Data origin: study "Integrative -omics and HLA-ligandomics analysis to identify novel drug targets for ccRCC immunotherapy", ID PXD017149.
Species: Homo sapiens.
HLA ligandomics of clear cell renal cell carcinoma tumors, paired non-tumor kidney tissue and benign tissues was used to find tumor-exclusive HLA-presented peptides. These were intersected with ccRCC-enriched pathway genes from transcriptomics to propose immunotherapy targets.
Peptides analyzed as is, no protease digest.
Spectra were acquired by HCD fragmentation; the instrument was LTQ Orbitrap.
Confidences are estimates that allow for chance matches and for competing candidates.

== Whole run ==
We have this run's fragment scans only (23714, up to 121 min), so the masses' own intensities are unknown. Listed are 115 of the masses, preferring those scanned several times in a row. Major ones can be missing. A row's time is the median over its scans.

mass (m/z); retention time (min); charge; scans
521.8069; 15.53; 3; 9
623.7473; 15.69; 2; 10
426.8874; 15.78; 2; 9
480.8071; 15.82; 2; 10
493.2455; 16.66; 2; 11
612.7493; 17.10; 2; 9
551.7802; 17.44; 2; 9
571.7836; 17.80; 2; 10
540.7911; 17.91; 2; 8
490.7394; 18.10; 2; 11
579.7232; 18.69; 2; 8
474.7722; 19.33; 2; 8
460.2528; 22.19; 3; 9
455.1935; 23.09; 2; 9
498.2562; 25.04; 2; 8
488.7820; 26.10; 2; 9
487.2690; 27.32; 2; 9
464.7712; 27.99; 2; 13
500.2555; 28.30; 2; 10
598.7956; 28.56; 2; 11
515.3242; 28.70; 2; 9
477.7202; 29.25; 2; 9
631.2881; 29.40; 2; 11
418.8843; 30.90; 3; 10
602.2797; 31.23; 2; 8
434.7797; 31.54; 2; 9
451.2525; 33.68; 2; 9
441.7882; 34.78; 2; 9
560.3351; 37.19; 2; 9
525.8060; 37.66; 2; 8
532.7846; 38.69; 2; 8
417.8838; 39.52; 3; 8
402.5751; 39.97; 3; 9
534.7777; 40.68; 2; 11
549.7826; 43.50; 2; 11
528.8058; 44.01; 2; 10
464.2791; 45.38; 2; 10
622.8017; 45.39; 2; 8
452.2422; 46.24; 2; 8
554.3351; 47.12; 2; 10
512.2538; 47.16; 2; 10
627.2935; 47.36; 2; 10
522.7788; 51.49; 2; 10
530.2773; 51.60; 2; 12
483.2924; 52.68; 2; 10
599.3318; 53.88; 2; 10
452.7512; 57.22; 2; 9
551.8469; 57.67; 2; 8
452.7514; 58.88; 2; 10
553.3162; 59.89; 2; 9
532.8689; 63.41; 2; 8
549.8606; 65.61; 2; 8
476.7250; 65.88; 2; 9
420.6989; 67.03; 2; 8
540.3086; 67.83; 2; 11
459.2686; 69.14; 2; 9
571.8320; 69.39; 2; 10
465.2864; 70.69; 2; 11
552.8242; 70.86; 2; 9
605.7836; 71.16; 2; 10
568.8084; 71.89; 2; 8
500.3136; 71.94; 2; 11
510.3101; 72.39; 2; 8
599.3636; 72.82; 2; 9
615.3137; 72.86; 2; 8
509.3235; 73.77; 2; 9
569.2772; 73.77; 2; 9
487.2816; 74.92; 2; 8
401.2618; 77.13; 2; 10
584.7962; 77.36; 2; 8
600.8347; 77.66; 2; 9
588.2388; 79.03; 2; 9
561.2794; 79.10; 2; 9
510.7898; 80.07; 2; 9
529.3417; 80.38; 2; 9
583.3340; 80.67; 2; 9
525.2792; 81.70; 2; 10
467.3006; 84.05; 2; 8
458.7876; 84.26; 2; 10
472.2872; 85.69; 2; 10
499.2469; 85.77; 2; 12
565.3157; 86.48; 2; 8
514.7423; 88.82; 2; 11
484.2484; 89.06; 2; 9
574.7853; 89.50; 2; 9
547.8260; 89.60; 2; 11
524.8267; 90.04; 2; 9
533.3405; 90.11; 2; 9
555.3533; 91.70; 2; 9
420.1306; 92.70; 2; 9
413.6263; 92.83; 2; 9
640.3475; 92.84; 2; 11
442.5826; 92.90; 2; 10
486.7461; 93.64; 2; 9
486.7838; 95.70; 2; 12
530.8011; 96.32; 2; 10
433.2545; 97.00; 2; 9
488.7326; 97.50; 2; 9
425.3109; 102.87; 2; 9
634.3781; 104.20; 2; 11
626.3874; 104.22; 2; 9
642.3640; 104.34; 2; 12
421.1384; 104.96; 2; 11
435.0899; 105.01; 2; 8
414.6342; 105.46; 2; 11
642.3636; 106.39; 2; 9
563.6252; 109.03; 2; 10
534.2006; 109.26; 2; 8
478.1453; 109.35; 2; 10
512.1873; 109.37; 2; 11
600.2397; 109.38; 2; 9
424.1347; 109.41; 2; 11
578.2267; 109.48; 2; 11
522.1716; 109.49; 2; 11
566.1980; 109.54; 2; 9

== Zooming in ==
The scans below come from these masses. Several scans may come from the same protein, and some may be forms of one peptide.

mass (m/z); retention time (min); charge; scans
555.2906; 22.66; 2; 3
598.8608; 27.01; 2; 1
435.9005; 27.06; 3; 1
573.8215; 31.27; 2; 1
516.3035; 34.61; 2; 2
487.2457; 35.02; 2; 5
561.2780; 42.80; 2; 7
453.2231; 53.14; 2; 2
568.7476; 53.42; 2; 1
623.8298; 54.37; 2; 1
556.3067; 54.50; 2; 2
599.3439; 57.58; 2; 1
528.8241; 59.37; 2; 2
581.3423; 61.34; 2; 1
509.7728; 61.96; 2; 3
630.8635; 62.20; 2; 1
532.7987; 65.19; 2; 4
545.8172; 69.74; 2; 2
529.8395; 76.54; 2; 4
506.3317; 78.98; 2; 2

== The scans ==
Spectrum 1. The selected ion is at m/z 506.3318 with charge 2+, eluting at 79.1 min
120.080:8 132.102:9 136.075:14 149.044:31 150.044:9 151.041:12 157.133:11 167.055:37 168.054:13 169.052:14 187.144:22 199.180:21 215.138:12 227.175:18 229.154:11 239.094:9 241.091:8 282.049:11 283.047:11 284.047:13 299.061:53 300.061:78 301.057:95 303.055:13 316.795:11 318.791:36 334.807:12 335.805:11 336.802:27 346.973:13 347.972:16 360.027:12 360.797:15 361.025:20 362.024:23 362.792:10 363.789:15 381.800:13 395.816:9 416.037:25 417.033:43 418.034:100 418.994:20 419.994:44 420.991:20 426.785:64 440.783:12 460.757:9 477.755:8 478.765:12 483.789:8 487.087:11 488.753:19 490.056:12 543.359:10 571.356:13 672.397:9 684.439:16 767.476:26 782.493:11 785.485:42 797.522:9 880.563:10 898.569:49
Likeliest peptide: LLTPVSRIL, low or ILLEAARII, very low or LLLEALARL, very low
Source protein: Alpha-ketoglutarate-dependent dioxygenase FTO (FTO, Q9C0B1), if the peptide is right
Ion assignments for the first candidate:
- y_1, 132.10
- y_6, 684.44
- y_7, 785.49
- y_8, 898.57
- b_2, 227.18
- b_7, 767.48
- b_8, 880.56
- b_8^2, 440.78
- a_2, 199.18

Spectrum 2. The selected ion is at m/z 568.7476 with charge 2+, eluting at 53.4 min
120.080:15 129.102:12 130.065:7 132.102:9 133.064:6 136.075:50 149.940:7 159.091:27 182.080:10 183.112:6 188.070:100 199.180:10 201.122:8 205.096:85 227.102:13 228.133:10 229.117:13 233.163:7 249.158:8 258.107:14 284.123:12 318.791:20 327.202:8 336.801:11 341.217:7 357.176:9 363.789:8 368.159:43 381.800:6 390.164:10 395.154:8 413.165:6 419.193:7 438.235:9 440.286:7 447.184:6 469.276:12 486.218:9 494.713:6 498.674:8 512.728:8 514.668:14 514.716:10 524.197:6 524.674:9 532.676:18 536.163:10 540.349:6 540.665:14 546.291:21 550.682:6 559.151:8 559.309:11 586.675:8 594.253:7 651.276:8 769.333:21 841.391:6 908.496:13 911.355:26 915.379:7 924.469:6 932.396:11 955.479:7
Likeliest peptide: VEQEGPEYW, high
Source protein: HLA class I histocompatibility antigen, C alpha chain (HLA-C, P10321) (or a close relative)
Ion assignments:
- y_1, 205.10
- y_2, 368.16
- y_4, 594.25
- y_5, 651.28
- b_2, 229.12
- b_3, 357.18
- b_4, 486.22
- b_7, 769.33
- b_8, 932.40
- a_2, 201.12
- internal EGP, 284.12
- internal PEY, 390.16
- internal EGPE, 413.17
- internal GPEY, 447.18
- Imm-Y, 136.08
- Imm-W, 159.09

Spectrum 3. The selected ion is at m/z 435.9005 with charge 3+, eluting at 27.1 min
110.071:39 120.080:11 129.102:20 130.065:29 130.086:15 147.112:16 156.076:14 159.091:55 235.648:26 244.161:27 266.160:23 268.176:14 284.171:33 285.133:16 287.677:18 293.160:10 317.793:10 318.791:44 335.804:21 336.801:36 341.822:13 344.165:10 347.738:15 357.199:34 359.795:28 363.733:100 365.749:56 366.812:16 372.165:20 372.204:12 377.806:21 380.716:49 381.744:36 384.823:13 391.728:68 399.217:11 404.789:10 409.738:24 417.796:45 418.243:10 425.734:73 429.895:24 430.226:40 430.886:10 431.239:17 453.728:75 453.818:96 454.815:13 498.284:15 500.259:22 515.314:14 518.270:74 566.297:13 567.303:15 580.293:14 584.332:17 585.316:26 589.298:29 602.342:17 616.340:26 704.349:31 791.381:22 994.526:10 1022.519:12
Likeliest peptide: KRMVSWSFHK, high
Source protein: Fibrinogen beta chain (FGB, P02675)
Ion assignments:
- y_1, 147.11
- y_2, 284.17
- y_3, 431.24
- y_4, 518.27
- y_5, 704.35
- y_6, 791.38
- y_9^2, 589.30
- b_4, 515.31
- b_5, 602.34
- b_8, 1022.52
- b_9^2, 580.29
- y_1-H2O, 129.10
- y_1-NH3, 130.09
- y_2-H2O, 266.16
- y_4-H2O, 500.26
- y_5-NH3^2, 344.17
- b_2-NH3, 268.18
- b_3-NH3, 399.22
- b_4-NH3, 498.28
- b_5-H2O, 584.33
- b_5-NH3, 585.32
- b_5-NH3^2, 293.16
- a_8, 994.53
- parent-H2O^3, 429.90
- parent-NH3^3, 430.23
- internal SFH, 372.17
- Imm-H, 110.07
- Imm-F, 120.08
- Imm-W, 159.09

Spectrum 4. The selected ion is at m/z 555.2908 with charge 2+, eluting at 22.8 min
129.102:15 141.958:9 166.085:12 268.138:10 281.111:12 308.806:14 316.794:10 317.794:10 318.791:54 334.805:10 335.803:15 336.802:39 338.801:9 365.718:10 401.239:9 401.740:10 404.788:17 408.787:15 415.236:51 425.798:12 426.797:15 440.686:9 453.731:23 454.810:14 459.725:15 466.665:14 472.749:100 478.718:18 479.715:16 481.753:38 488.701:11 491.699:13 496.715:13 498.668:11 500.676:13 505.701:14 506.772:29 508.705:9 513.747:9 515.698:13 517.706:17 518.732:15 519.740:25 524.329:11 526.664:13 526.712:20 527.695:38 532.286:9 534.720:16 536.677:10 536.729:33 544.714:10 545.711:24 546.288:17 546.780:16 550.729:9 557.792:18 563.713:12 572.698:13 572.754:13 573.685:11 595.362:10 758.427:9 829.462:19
Likeliest peptide: (-17.03)-QRKKAYADF, high
Source protein: Cytochrome c oxidase subunit 6C (COX6C, P09669)
Ion assignments:
- y_1, 166.09
- y_2, 281.11
- b_2, 268.14
- b_4, 524.33
- b_5, 595.36
- b_6, 758.43
- b_7, 829.46
- b_7^2, 415.24
- b_8^2, 472.75
- parent-H2O^2, 546.29
- parent-NH3^2, 546.78

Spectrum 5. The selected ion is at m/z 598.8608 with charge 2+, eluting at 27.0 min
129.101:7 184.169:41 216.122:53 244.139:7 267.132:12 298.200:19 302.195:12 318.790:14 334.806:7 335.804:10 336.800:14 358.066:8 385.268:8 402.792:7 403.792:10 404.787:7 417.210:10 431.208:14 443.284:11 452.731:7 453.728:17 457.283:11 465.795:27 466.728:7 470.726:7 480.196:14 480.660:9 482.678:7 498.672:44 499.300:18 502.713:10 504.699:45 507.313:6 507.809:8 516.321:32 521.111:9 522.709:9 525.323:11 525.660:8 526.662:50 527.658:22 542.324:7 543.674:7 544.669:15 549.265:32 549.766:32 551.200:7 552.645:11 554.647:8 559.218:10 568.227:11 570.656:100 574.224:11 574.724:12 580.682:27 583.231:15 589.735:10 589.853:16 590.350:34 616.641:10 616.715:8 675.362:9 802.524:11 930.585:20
Likeliest peptide: LRKKLYQTF, fairly high
Source protein: Centriole and centriolar satellite protein OFD1 (OFD1, O75665)
Ion assignments:
- y_2, 267.13
- y_8^2, 542.32
- b_6, 802.52
- b_7, 930.59
- b_7^2, 465.80
- b_8^2, 516.32
- b_7-NH3^2, 457.28
- b_8-H2O^2, 507.31
- b_8-NH3^2, 507.81
- parent-H2O^2, 589.85
- parent-NH3^2, 590.35

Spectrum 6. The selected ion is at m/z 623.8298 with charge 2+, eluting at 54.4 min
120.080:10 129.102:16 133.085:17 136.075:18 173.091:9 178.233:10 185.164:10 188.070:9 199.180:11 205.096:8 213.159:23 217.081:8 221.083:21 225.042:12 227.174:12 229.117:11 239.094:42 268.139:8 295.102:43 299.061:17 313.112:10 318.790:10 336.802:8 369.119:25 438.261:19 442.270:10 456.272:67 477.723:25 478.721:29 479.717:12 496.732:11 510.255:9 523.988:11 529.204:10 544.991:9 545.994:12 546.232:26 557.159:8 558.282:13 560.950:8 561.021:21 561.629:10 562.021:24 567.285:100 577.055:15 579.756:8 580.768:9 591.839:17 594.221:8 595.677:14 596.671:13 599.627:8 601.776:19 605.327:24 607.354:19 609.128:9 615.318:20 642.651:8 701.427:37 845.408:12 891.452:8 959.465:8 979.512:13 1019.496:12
Likeliest peptide: (-17.03)-QRYDSVINRL, high
Source protein: Pre-mRNA cleavage complex 2 protein Pcf11 (PCF11, O94913)
Ion assignments:
- y_6, 701.43
- y_8, 979.51
- b_2, 268.14
- b_4, 546.23
- b_7, 845.41
- b_8, 959.47
- b_9^2, 558.28
- b_4-NH3, 529.20
- parent-NH3^2, 615.32
- Imm-Y, 136.08

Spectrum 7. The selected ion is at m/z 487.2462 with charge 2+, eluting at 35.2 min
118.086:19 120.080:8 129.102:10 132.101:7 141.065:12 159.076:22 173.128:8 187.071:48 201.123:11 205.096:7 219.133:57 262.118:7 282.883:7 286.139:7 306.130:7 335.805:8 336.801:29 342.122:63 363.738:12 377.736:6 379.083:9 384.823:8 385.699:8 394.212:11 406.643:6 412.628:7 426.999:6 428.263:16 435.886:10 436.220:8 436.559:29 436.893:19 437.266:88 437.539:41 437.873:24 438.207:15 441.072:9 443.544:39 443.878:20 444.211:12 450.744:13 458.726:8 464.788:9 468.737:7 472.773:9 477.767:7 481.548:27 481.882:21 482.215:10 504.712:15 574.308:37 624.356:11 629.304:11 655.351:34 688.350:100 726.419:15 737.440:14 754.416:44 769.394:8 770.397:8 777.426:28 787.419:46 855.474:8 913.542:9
Likeliest peptide: GEVNGRVGW, high
Source protein: Guanine nucleotide exchange factor VAV3 (VAV3, Q9UKW4)
Ion assignments:
- y_1, 205.10
- y_2, 262.12
- y_5, 574.31
- y_6, 688.35
- y_7, 787.42
- y_7^2, 394.21
- b_2, 187.07
- b_3, 286.14
- b_8, 769.39
- y_7-NH3, 770.40
- y_7-NH3^2, 385.70
- a_2, 159.08

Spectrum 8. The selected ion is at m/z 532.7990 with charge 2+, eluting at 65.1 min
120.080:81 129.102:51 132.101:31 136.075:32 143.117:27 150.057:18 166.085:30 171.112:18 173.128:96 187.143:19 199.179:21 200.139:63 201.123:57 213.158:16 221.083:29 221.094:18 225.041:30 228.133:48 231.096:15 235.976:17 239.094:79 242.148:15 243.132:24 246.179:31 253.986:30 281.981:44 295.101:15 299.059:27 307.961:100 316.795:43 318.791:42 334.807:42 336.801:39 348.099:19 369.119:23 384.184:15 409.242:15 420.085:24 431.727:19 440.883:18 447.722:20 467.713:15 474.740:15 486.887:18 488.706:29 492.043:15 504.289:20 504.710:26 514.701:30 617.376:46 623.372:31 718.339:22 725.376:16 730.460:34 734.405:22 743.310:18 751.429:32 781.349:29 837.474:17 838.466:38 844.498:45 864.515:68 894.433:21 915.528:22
Likeliest peptide: SRFLIINAM, fairly high
Source protein: Bifunctional apoptosis regulator (BFAR, Q9NZS9)
Ion assignments:
- y_1, 150.06
- y_2, 221.09
- b_4, 504.29
- b_5, 617.38
- b_6, 730.46
- b_7, 844.50
- b_8, 915.53
- Imm-F, 120.08
Likely also present: SLLQTLYKV [z=2] - b_2 201.12, y_2 246.18, y_3 409.24, y_5 623.37, y_6 751.43, y_7 864.52

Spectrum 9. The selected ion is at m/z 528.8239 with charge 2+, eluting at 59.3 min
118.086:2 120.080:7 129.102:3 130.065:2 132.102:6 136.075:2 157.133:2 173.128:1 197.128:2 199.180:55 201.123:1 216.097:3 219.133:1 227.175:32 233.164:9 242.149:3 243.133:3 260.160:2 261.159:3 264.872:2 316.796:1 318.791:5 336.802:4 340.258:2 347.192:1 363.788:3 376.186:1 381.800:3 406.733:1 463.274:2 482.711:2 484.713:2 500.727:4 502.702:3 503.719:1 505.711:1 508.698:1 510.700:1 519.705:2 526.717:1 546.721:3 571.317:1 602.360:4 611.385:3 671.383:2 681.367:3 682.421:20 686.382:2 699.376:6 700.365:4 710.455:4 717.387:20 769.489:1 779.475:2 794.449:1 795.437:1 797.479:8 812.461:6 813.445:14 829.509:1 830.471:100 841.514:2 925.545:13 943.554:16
Likeliest peptide: LLLDRVSQI, high
Source protein: UDP-glucuronosyltransferase 3A1 (UGT3A1, Q6NUS8)
Ion assignments:
- y_1, 132.10
- y_2, 260.16
- y_3, 347.19
- y_5, 602.36
- y_6, 717.39
- y_7, 830.47
- y_8, 943.55
- b_2, 227.18
- b_3, 340.26
- b_5, 611.39
- b_6, 710.46
- b_7, 797.48
- b_8, 925.55
- b_8^2, 463.27
- y_2-H2O, 242.15
- y_2-NH3, 243.13
- y_6-H2O, 699.38
- y_6-NH3, 700.37
- y_7-H2O, 812.46
- y_7-NH3, 813.45
- y_7-H2O^2, 406.73
- b_7-H2O, 779.48
- a_2, 199.18
- a_7, 769.49
- internal SQ, 216.10

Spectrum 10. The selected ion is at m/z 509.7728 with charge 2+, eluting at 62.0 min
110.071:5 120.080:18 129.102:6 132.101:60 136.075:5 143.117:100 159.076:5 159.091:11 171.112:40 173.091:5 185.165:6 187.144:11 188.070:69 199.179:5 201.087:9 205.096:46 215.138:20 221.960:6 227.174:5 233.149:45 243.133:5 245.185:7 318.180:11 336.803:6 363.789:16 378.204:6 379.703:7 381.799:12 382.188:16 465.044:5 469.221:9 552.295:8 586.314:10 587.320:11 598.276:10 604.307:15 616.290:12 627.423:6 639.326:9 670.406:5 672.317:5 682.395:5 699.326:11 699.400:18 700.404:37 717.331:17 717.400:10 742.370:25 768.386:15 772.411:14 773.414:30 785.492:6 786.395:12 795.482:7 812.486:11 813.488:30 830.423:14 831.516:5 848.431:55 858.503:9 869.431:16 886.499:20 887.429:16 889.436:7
Likeliest peptide: AVMLHSFTL, high
Source protein: Pre-mRNA-processing factor 19 (PRPF19, Q9UMS4)
Ion assignments:
- y_1, 132.10
- y_2, 233.15
- y_5, 604.31
- y_7, 848.43
- b_2, 171.11
- b_5, 552.30
- b_6, 639.33
- b_7, 786.40
- y_2-H2O, 215.14
- y_7-H2O, 830.42
- b_7-H2O, 768.39
- b_8-H2O, 869.43
- a_2, 143.12
- internal MLH, 382.19
- internal MLHS, 469.22
- Imm-H, 110.07
- Imm-F, 120.08

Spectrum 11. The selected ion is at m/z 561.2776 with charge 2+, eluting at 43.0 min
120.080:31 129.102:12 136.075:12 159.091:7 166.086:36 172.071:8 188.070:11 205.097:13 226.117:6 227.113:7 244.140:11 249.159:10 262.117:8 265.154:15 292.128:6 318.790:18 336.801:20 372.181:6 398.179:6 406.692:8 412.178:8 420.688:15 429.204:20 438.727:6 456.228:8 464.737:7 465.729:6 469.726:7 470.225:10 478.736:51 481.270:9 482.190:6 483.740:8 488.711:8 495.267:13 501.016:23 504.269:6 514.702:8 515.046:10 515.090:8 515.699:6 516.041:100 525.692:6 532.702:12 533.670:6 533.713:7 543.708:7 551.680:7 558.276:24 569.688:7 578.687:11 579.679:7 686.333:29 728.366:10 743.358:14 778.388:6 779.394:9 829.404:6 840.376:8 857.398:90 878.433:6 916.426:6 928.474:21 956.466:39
Likeliest peptide: SRWQQGNVF, high
Source protein: Immunoglobulin gamma-1 heavy chain (P0DOX5) (or a close relative)
Ion assignments:
- y_1, 166.09
- y_2, 265.15
- b_2, 244.14
- b_4, 558.28
- b_5, 686.33
- b_6, 743.36
- b_6^2, 372.18
- b_7, 857.40
- b_7^2, 429.20
- b_8, 956.47
- b_8^2, 478.74
- b_2-NH3, 227.11
- b_7-NH3, 840.38
- b_7-NH3^2, 420.69
- b_8-NH3^2, 470.23
- a_7, 829.40
- a_8, 928.47
- internal GN, 172.07
- Imm-F, 120.08
- Imm-W, 159.09

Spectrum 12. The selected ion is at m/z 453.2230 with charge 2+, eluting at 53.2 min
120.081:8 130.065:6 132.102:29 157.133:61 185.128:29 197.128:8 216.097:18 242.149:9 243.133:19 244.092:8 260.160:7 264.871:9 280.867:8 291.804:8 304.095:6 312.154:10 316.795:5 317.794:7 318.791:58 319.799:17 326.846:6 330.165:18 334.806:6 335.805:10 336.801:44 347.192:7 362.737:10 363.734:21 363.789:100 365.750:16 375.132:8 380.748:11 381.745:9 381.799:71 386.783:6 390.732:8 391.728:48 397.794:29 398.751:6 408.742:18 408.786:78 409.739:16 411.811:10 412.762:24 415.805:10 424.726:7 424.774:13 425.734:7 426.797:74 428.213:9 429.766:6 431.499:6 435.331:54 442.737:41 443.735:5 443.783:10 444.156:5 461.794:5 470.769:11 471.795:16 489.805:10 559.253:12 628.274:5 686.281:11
Likeliest peptide: ALMDGASQL, high
Source protein: Fibrinogen beta chain (FGB, P02675)
Ion assignments:
- y_1, 132.10
- y_2, 260.16
- y_3, 347.19
- b_2, 185.13
- b_6, 559.25
- y_2-H2O, 242.15
- y_2-NH3, 243.13
- y_3-NH3, 330.17
- b_7-H2O, 628.27
- a_2, 157.13

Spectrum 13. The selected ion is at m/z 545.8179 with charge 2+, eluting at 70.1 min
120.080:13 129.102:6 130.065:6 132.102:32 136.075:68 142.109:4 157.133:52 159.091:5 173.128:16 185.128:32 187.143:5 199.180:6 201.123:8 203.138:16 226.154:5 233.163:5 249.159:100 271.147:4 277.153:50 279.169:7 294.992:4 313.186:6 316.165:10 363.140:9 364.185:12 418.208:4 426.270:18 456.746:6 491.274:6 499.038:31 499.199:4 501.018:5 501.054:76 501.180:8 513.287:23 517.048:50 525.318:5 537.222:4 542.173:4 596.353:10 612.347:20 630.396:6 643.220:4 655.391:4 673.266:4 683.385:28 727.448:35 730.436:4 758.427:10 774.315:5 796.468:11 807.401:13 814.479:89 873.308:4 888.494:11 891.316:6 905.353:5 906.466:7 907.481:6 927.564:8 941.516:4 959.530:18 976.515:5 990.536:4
Likeliest peptide: YLSPKLWAL, high
Source protein: La-related protein 6 (LARP6, Q9BRS8)
Ion assignments:
- y_1, 132.10
- y_2, 203.14
- y_5, 630.40
- y_6, 727.45
- y_7, 814.48
- y_8, 927.56
- b_2, 277.15
- b_3, 364.19
- b_7, 888.49
- b_8, 959.53
- y_2-H2O, 185.13
- y_7-H2O, 796.47
- b_8-H2O, 941.52
- a_2, 249.16
- internal LS-CO, 173.13
- internal LS, 201.12
- internal PK, 226.15
- internal SPK, 313.19
- internal LSPK, 426.27
- internal PKLW, 525.32
- internal PKLWA, 596.35
- Imm-Y, 136.08
- Imm-W, 159.09

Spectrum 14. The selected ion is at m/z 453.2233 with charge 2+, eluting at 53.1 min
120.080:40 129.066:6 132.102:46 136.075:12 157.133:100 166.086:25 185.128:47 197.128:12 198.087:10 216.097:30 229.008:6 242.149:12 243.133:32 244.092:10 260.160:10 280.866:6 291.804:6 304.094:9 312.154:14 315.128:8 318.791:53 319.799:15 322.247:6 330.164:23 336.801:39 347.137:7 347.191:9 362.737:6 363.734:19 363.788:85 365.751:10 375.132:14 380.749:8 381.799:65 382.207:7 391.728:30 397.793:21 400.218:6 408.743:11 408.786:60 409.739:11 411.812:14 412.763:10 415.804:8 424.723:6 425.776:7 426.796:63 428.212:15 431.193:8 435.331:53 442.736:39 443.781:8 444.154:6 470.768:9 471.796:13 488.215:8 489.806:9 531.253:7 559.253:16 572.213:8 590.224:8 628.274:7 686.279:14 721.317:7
The same precursor as scan 12 and at about the same time. Recurring here: scan 12's b_2, b_6, y_1, y_2 and y_3.
Likeliest peptide: ALMDGASQL, high
Source protein: Fibrinogen beta chain (FGB, P02675)
Ion assignments:
- y_1, 132.10
- y_2, 260.16
- y_3, 347.19
- y_7, 721.32
- b_2, 185.13
- b_4, 431.19
- b_5, 488.22
- b_6, 559.25
- y_2-H2O, 242.15
- y_2-NH3, 243.13
- y_3-NH3, 330.16
- y_4-H2O, 400.22
- b_7-H2O, 628.27
- a_2, 157.13
- internal GAS-H2O, 198.09
- internal GAS, 216.10
- internal DGA, 244.09
- internal MDG, 304.09
- internal MDGA, 375.13

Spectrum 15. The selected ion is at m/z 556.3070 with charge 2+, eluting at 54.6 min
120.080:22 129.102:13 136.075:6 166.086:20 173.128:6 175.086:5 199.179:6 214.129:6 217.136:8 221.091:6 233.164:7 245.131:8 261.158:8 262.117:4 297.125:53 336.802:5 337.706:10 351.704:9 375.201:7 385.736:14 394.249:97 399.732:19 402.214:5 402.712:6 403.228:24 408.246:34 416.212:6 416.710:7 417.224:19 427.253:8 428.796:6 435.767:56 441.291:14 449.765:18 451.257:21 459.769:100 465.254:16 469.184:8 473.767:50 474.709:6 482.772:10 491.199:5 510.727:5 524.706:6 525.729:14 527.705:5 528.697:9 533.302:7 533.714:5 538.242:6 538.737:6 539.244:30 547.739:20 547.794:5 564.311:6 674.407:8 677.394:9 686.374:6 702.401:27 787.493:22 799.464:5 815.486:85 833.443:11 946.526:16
Likeliest peptide: GRVKNFLMF, high
Source protein: UDP-glucuronosyltransferase 3A1 (UGT3A1, Q6NUS8) (or a close relative)
Ion assignments:
- y_1, 166.09
- y_2, 297.13
- b_2, 214.13
- b_4, 441.29
- b_6, 702.40
- b_6^2, 351.70
- b_7, 815.49
- b_7^2, 408.25
- b_8, 946.53
- b_8^2, 473.77
- b_7-NH3^2, 399.73
- b_8-NH3^2, 465.25
- a_6, 674.41
- a_7, 787.49
- parent-NH3^2, 547.79
- internal NFL, 375.20
- Imm-F, 120.08

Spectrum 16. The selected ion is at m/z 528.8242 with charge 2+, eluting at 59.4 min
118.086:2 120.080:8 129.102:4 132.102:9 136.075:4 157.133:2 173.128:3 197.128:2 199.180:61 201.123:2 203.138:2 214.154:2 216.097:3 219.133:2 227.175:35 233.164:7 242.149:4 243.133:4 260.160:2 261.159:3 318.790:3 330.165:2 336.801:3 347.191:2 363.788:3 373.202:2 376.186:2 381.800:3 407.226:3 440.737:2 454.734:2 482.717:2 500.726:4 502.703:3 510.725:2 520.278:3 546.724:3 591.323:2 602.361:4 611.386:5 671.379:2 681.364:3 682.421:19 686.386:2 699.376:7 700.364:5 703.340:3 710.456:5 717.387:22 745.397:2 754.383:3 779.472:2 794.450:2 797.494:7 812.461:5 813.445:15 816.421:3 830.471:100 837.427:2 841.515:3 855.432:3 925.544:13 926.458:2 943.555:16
Same precursor as scan 9 and at about the same time. Shared peaks include that scan's b_8, y_1, y_2, y_3, y_5, y_6, y_7 and y_8.
Likeliest peptide: LLLDRVSQI, high
Source protein: UDP-glucuronosyltransferase 3A1 (UGT3A1, Q6NUS8)
Ion assignments:
- y_1, 132.10
- y_2, 260.16
- y_3, 347.19
- y_5, 602.36
- y_6, 717.39
- y_7, 830.47
- y_8, 943.56
- b_2, 227.18
- b_5, 611.39
- b_6, 710.46
- b_8, 925.54
- y_2-H2O, 242.15
- y_2-NH3, 243.13
- y_3-NH3, 330.17
- y_6-H2O, 699.38
- y_6-NH3, 700.36
- y_7-H2O, 812.46
- y_7-NH3, 813.45
- y_7-NH3^2, 407.23
- b_7-H2O, 779.47
- a_2, 199.18
- internal SQ, 216.10

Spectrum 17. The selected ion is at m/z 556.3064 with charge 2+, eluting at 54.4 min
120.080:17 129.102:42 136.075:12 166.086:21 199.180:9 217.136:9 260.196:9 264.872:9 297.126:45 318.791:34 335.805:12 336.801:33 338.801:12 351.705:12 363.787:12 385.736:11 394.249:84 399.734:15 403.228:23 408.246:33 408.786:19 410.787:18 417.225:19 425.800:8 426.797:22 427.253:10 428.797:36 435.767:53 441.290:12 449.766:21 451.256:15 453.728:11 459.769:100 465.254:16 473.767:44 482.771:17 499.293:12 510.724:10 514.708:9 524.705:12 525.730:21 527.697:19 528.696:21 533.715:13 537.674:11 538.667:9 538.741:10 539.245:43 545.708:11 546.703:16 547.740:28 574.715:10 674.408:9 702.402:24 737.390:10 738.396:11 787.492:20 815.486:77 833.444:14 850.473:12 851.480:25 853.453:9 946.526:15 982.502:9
Same precursor as scan 15 and at about the same time. Shared peaks include that scan's b_6, b_6^2, b_7, b_7^2, b_8, b_8^2, y_1 and y_2.
Likeliest peptide: GRVKNFLMF, fairly high
Source protein: UDP-glucuronosyltransferase 3A1 (UGT3A1, Q6NUS8) (or a close relative)
Ion assignments:
- y_1, 166.09
- y_2, 297.13
- b_4, 441.29
- b_6, 702.40
- b_6^2, 351.71
- b_7, 815.49
- b_7^2, 408.25
- b_8, 946.53
- b_8^2, 473.77
- b_7-NH3^2, 399.73
- b_8-NH3^2, 465.25
- a_6, 674.41
- a_7, 787.49
- Imm-F, 120.08

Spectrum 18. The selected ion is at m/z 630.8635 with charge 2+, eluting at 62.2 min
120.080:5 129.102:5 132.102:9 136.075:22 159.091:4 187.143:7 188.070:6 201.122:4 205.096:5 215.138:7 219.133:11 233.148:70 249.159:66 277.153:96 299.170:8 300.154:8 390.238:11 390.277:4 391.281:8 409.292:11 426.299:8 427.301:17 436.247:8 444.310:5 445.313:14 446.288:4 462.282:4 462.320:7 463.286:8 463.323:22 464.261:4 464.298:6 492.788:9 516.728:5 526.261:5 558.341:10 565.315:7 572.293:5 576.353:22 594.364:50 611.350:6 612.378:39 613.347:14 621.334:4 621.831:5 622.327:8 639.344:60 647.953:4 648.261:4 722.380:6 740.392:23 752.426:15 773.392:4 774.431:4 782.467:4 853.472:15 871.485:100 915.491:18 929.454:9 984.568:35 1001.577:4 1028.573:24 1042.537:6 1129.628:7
Likeliest peptide: YLLPKDQGITL, high
Source protein: Cyclin-D1-binding protein 1 (CCNDBP1, O95273)
Ion assignments:
- y_1, 132.10
- y_2, 233.15
- y_7, 774.43
- y_8, 871.49
- y_8^2, 436.25
- y_9, 984.57
- y_9^2, 492.79
- b_2, 277.15
- b_3, 390.24
- b_8, 915.49
- b_9, 1028.57
- b_10, 1129.63
- b_10^2, 565.32
- y_2-H2O, 215.14
- y_8-H2O, 853.47
- a_2, 249.16
- internal QGI, 299.17
- internal PKDQG, 526.26
- internal PKDQGI, 639.34
- Imm-Y, 136.08

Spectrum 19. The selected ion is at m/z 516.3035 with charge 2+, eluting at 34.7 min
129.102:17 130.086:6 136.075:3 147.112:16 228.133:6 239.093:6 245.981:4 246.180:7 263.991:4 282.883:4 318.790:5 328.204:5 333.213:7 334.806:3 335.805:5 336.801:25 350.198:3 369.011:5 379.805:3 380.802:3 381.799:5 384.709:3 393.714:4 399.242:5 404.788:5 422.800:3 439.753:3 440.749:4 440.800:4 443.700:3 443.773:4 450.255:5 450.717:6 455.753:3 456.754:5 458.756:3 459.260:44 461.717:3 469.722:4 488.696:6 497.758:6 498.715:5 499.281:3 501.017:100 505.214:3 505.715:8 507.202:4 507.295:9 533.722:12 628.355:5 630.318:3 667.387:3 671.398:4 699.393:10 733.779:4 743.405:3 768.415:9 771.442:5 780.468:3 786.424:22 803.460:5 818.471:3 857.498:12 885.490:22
Likeliest peptide: GRFGPLASVK, high
Source protein: U2 snRNP-associated SURP motif-containing protein (U2SURP, O15042)
Ion assignments:
- y_1, 147.11
- y_2, 246.18
- y_3, 333.21
- y_7, 671.40
- y_8, 818.47
- b_6, 628.36
- b_7, 699.39
- b_7^2, 350.20
- b_8, 786.42
- b_8^2, 393.71
- b_9, 885.49
- y_1-H2O, 129.10
- y_1-NH3, 130.09
- b_8-H2O, 768.42
- b_8-H2O^2, 384.71
- a_9, 857.50
- parent-H2O^2, 507.30

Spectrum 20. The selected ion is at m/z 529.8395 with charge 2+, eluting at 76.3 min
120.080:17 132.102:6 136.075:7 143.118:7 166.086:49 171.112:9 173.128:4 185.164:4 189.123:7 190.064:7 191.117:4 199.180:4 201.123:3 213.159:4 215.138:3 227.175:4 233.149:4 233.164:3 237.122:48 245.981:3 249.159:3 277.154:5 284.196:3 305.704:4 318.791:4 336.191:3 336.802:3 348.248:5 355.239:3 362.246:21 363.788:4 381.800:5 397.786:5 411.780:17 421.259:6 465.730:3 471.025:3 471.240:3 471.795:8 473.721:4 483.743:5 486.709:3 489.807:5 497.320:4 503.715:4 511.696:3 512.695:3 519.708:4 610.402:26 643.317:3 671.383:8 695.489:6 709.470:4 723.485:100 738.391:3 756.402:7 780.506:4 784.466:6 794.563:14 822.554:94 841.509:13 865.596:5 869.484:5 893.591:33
Likeliest peptide: QRVLLLVAF, fairly high
Source protein: UDP-glucuronosyltransferase 3A1 (UGT3A1, Q6NUS8)
Ion assignments:
- y_1, 166.09
- y_2, 237.12
- y_3, 336.19
- b_4, 497.32
- b_5, 610.40
- b_5^2, 305.70
- b_6, 723.49
- b_6^2, 362.25
- b_7, 822.55
- b_7^2, 411.78
- b_8, 893.59
- a_6, 695.49
- a_7, 794.56
- a_8, 865.60
- internal VA-CO, 143.12
- internal VA, 171.11
- internal VL-CO, 185.16
- internal LL-CO, 199.18
- internal VL, 213.16
- internal LL, 227.18
- internal LVA, 284.20
- Imm-F, 120.08

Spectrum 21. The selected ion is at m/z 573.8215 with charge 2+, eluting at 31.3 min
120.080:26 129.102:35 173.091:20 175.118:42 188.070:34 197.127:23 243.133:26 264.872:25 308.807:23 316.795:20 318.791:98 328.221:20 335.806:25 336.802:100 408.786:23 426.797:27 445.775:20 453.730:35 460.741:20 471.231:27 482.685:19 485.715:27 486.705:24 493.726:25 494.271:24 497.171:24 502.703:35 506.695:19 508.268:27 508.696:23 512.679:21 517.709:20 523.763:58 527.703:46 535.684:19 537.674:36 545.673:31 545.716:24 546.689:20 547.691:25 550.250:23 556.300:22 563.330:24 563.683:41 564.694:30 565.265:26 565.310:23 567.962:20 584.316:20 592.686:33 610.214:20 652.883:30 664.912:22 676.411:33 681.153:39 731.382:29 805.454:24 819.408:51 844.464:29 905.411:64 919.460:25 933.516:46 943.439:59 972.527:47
Likeliest peptide: GRQEIFLQR, high
Source protein: Membrane progestin receptor beta (PAQR8, Q8TEZ7)
Ion assignments:
- y_1, 175.12
- y_4, 563.33
- y_5, 676.41
- y_6, 805.45
- y_7, 933.52
- b_4, 471.23
- b_5, 584.32
- b_6, 731.38
- b_7, 844.46
- b_8, 972.53
- parent-NH3^2, 565.31
- Imm-F, 120.08

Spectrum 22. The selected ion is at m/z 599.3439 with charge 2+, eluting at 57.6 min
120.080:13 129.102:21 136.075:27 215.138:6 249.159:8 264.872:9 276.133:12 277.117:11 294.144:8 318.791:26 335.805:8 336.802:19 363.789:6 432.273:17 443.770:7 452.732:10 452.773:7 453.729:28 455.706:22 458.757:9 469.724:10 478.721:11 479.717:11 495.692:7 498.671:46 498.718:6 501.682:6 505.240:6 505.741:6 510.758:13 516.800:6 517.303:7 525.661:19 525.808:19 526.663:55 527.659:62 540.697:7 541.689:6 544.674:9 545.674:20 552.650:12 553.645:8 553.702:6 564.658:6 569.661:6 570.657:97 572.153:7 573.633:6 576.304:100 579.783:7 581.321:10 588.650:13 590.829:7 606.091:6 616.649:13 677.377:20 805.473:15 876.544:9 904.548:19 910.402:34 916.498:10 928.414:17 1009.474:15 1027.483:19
Likeliest peptide: MRYLLKVQF, medium
Source protein: Poly [ADP-ribose] polymerase 2 (PARP2, Q9UGN5), if the peptide is right
Ion assignments:
- y_2, 294.14
- b_5, 677.38
- b_6, 805.47
- b_7, 904.55
- b_7^2, 452.77
- b_8^2, 516.80
- y_2-H2O, 276.13
- y_2-NH3, 277.12
- b_7-H2O^2, 443.77
- a_7, 876.54
- parent-NH3^2, 590.83
- Imm-F, 120.08
- Imm-Y, 136.08
- b_8^2 iso1, 517.30

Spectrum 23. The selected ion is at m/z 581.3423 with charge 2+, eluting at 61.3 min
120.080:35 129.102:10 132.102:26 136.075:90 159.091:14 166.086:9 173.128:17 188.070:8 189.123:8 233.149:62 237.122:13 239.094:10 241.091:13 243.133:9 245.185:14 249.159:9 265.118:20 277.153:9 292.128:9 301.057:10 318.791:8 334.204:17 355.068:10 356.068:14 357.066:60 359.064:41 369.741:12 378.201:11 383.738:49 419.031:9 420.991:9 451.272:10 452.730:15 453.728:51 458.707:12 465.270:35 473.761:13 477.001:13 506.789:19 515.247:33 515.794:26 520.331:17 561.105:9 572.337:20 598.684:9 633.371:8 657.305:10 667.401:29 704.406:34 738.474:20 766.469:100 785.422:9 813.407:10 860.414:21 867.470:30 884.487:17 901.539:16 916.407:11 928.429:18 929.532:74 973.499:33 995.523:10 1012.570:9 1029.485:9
Likeliest peptide: HRLIFVYTL, high
Source protein: Platelet-derived growth factor D (PDGFD, Q9GZP0)
Ion assignments:
- y_1, 132.10
- y_2, 233.15
- b_4, 520.33
- b_5, 667.40
- b_5^2, 334.20
- b_6, 766.47
- b_6^2, 383.74
- b_7, 929.53
- b_7^2, 465.27
- b_8^2, 515.79
- y_3-H2O, 378.20
- b_8-H2O, 1012.57
- b_8-H2O^2, 506.79
- a_6, 738.47
- a_7, 901.54
- parent-H2O^2, 572.34
- internal YT-CO, 237.12
- internal YT, 265.12
- Imm-F, 120.08
- Imm-Y, 136.08

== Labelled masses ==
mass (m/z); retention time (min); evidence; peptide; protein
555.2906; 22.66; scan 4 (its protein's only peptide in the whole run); (-17.03)-QRKKAYADF; COX6C (rests on one peptide)
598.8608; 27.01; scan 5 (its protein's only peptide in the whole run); LRKKLYQTF; OFD1 (rests on one peptide)
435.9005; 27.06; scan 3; KRMVSWSFHK; FGB
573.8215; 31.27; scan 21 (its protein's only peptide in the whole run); GRQEIFLQR; PAQR8 (rests on one peptide)
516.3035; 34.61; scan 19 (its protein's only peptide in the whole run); GRFGPLASVK; U2SURP (rests on one peptide)
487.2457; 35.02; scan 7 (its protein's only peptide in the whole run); GEVNGRVGW; VAV3 (rests on one peptide)
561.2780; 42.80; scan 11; SRWQQGNVF; Immunoglobulin gamma-1 heavy chain (P0DOX5) (or a close relative)
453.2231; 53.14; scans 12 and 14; ALMDGASQL; FGB
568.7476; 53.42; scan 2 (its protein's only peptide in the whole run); VEQEGPEYW; HLA-C (or a close relative) (rests on one peptide)
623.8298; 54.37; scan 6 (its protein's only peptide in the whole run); (-17.03)-QRYDSVINRL; PCF11 (rests on one peptide)
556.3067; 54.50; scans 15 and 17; GRVKNFLMF; UGT3A1 (or a close relative)
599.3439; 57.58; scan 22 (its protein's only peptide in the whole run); MRYLLKVQF (uncertain); PARP2, if the peptide is right (rests on one peptide)
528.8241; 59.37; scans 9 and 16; LLLDRVSQI; UGT3A1
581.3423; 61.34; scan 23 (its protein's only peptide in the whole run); HRLIFVYTL; PDGFD (rests on one peptide)
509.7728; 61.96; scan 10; AVMLHSFTL; PRPF19
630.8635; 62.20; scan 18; YLLPKDQGITL; CCNDBP1
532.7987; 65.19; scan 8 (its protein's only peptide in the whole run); SRFLIINAM; BFAR (rests on one peptide)
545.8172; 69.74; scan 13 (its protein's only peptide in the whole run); YLSPKLWAL; LARP6 (rests on one peptide)
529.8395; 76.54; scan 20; QRVLLLVAF; UGT3A1
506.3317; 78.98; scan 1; LLTPVSRIL (only a guess); FTO, if the peptide is right

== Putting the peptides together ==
- Scans 3, 12 and 14: 2 peptides of Fibrinogen beta chain (FGB, P02675). These scans cover residues 2-11 and 382-390 of its 491 residues.
- Scans 9, 15, 16, 17 and 20: 3 peptides of UDP-glucuronosyltransferase 3A1 (UGT3A1, Q6NUS8). These scans cover residues 4-12, 37-45 and 199-207 of its 523 residues. 1 of the peptides could also come from a close relative.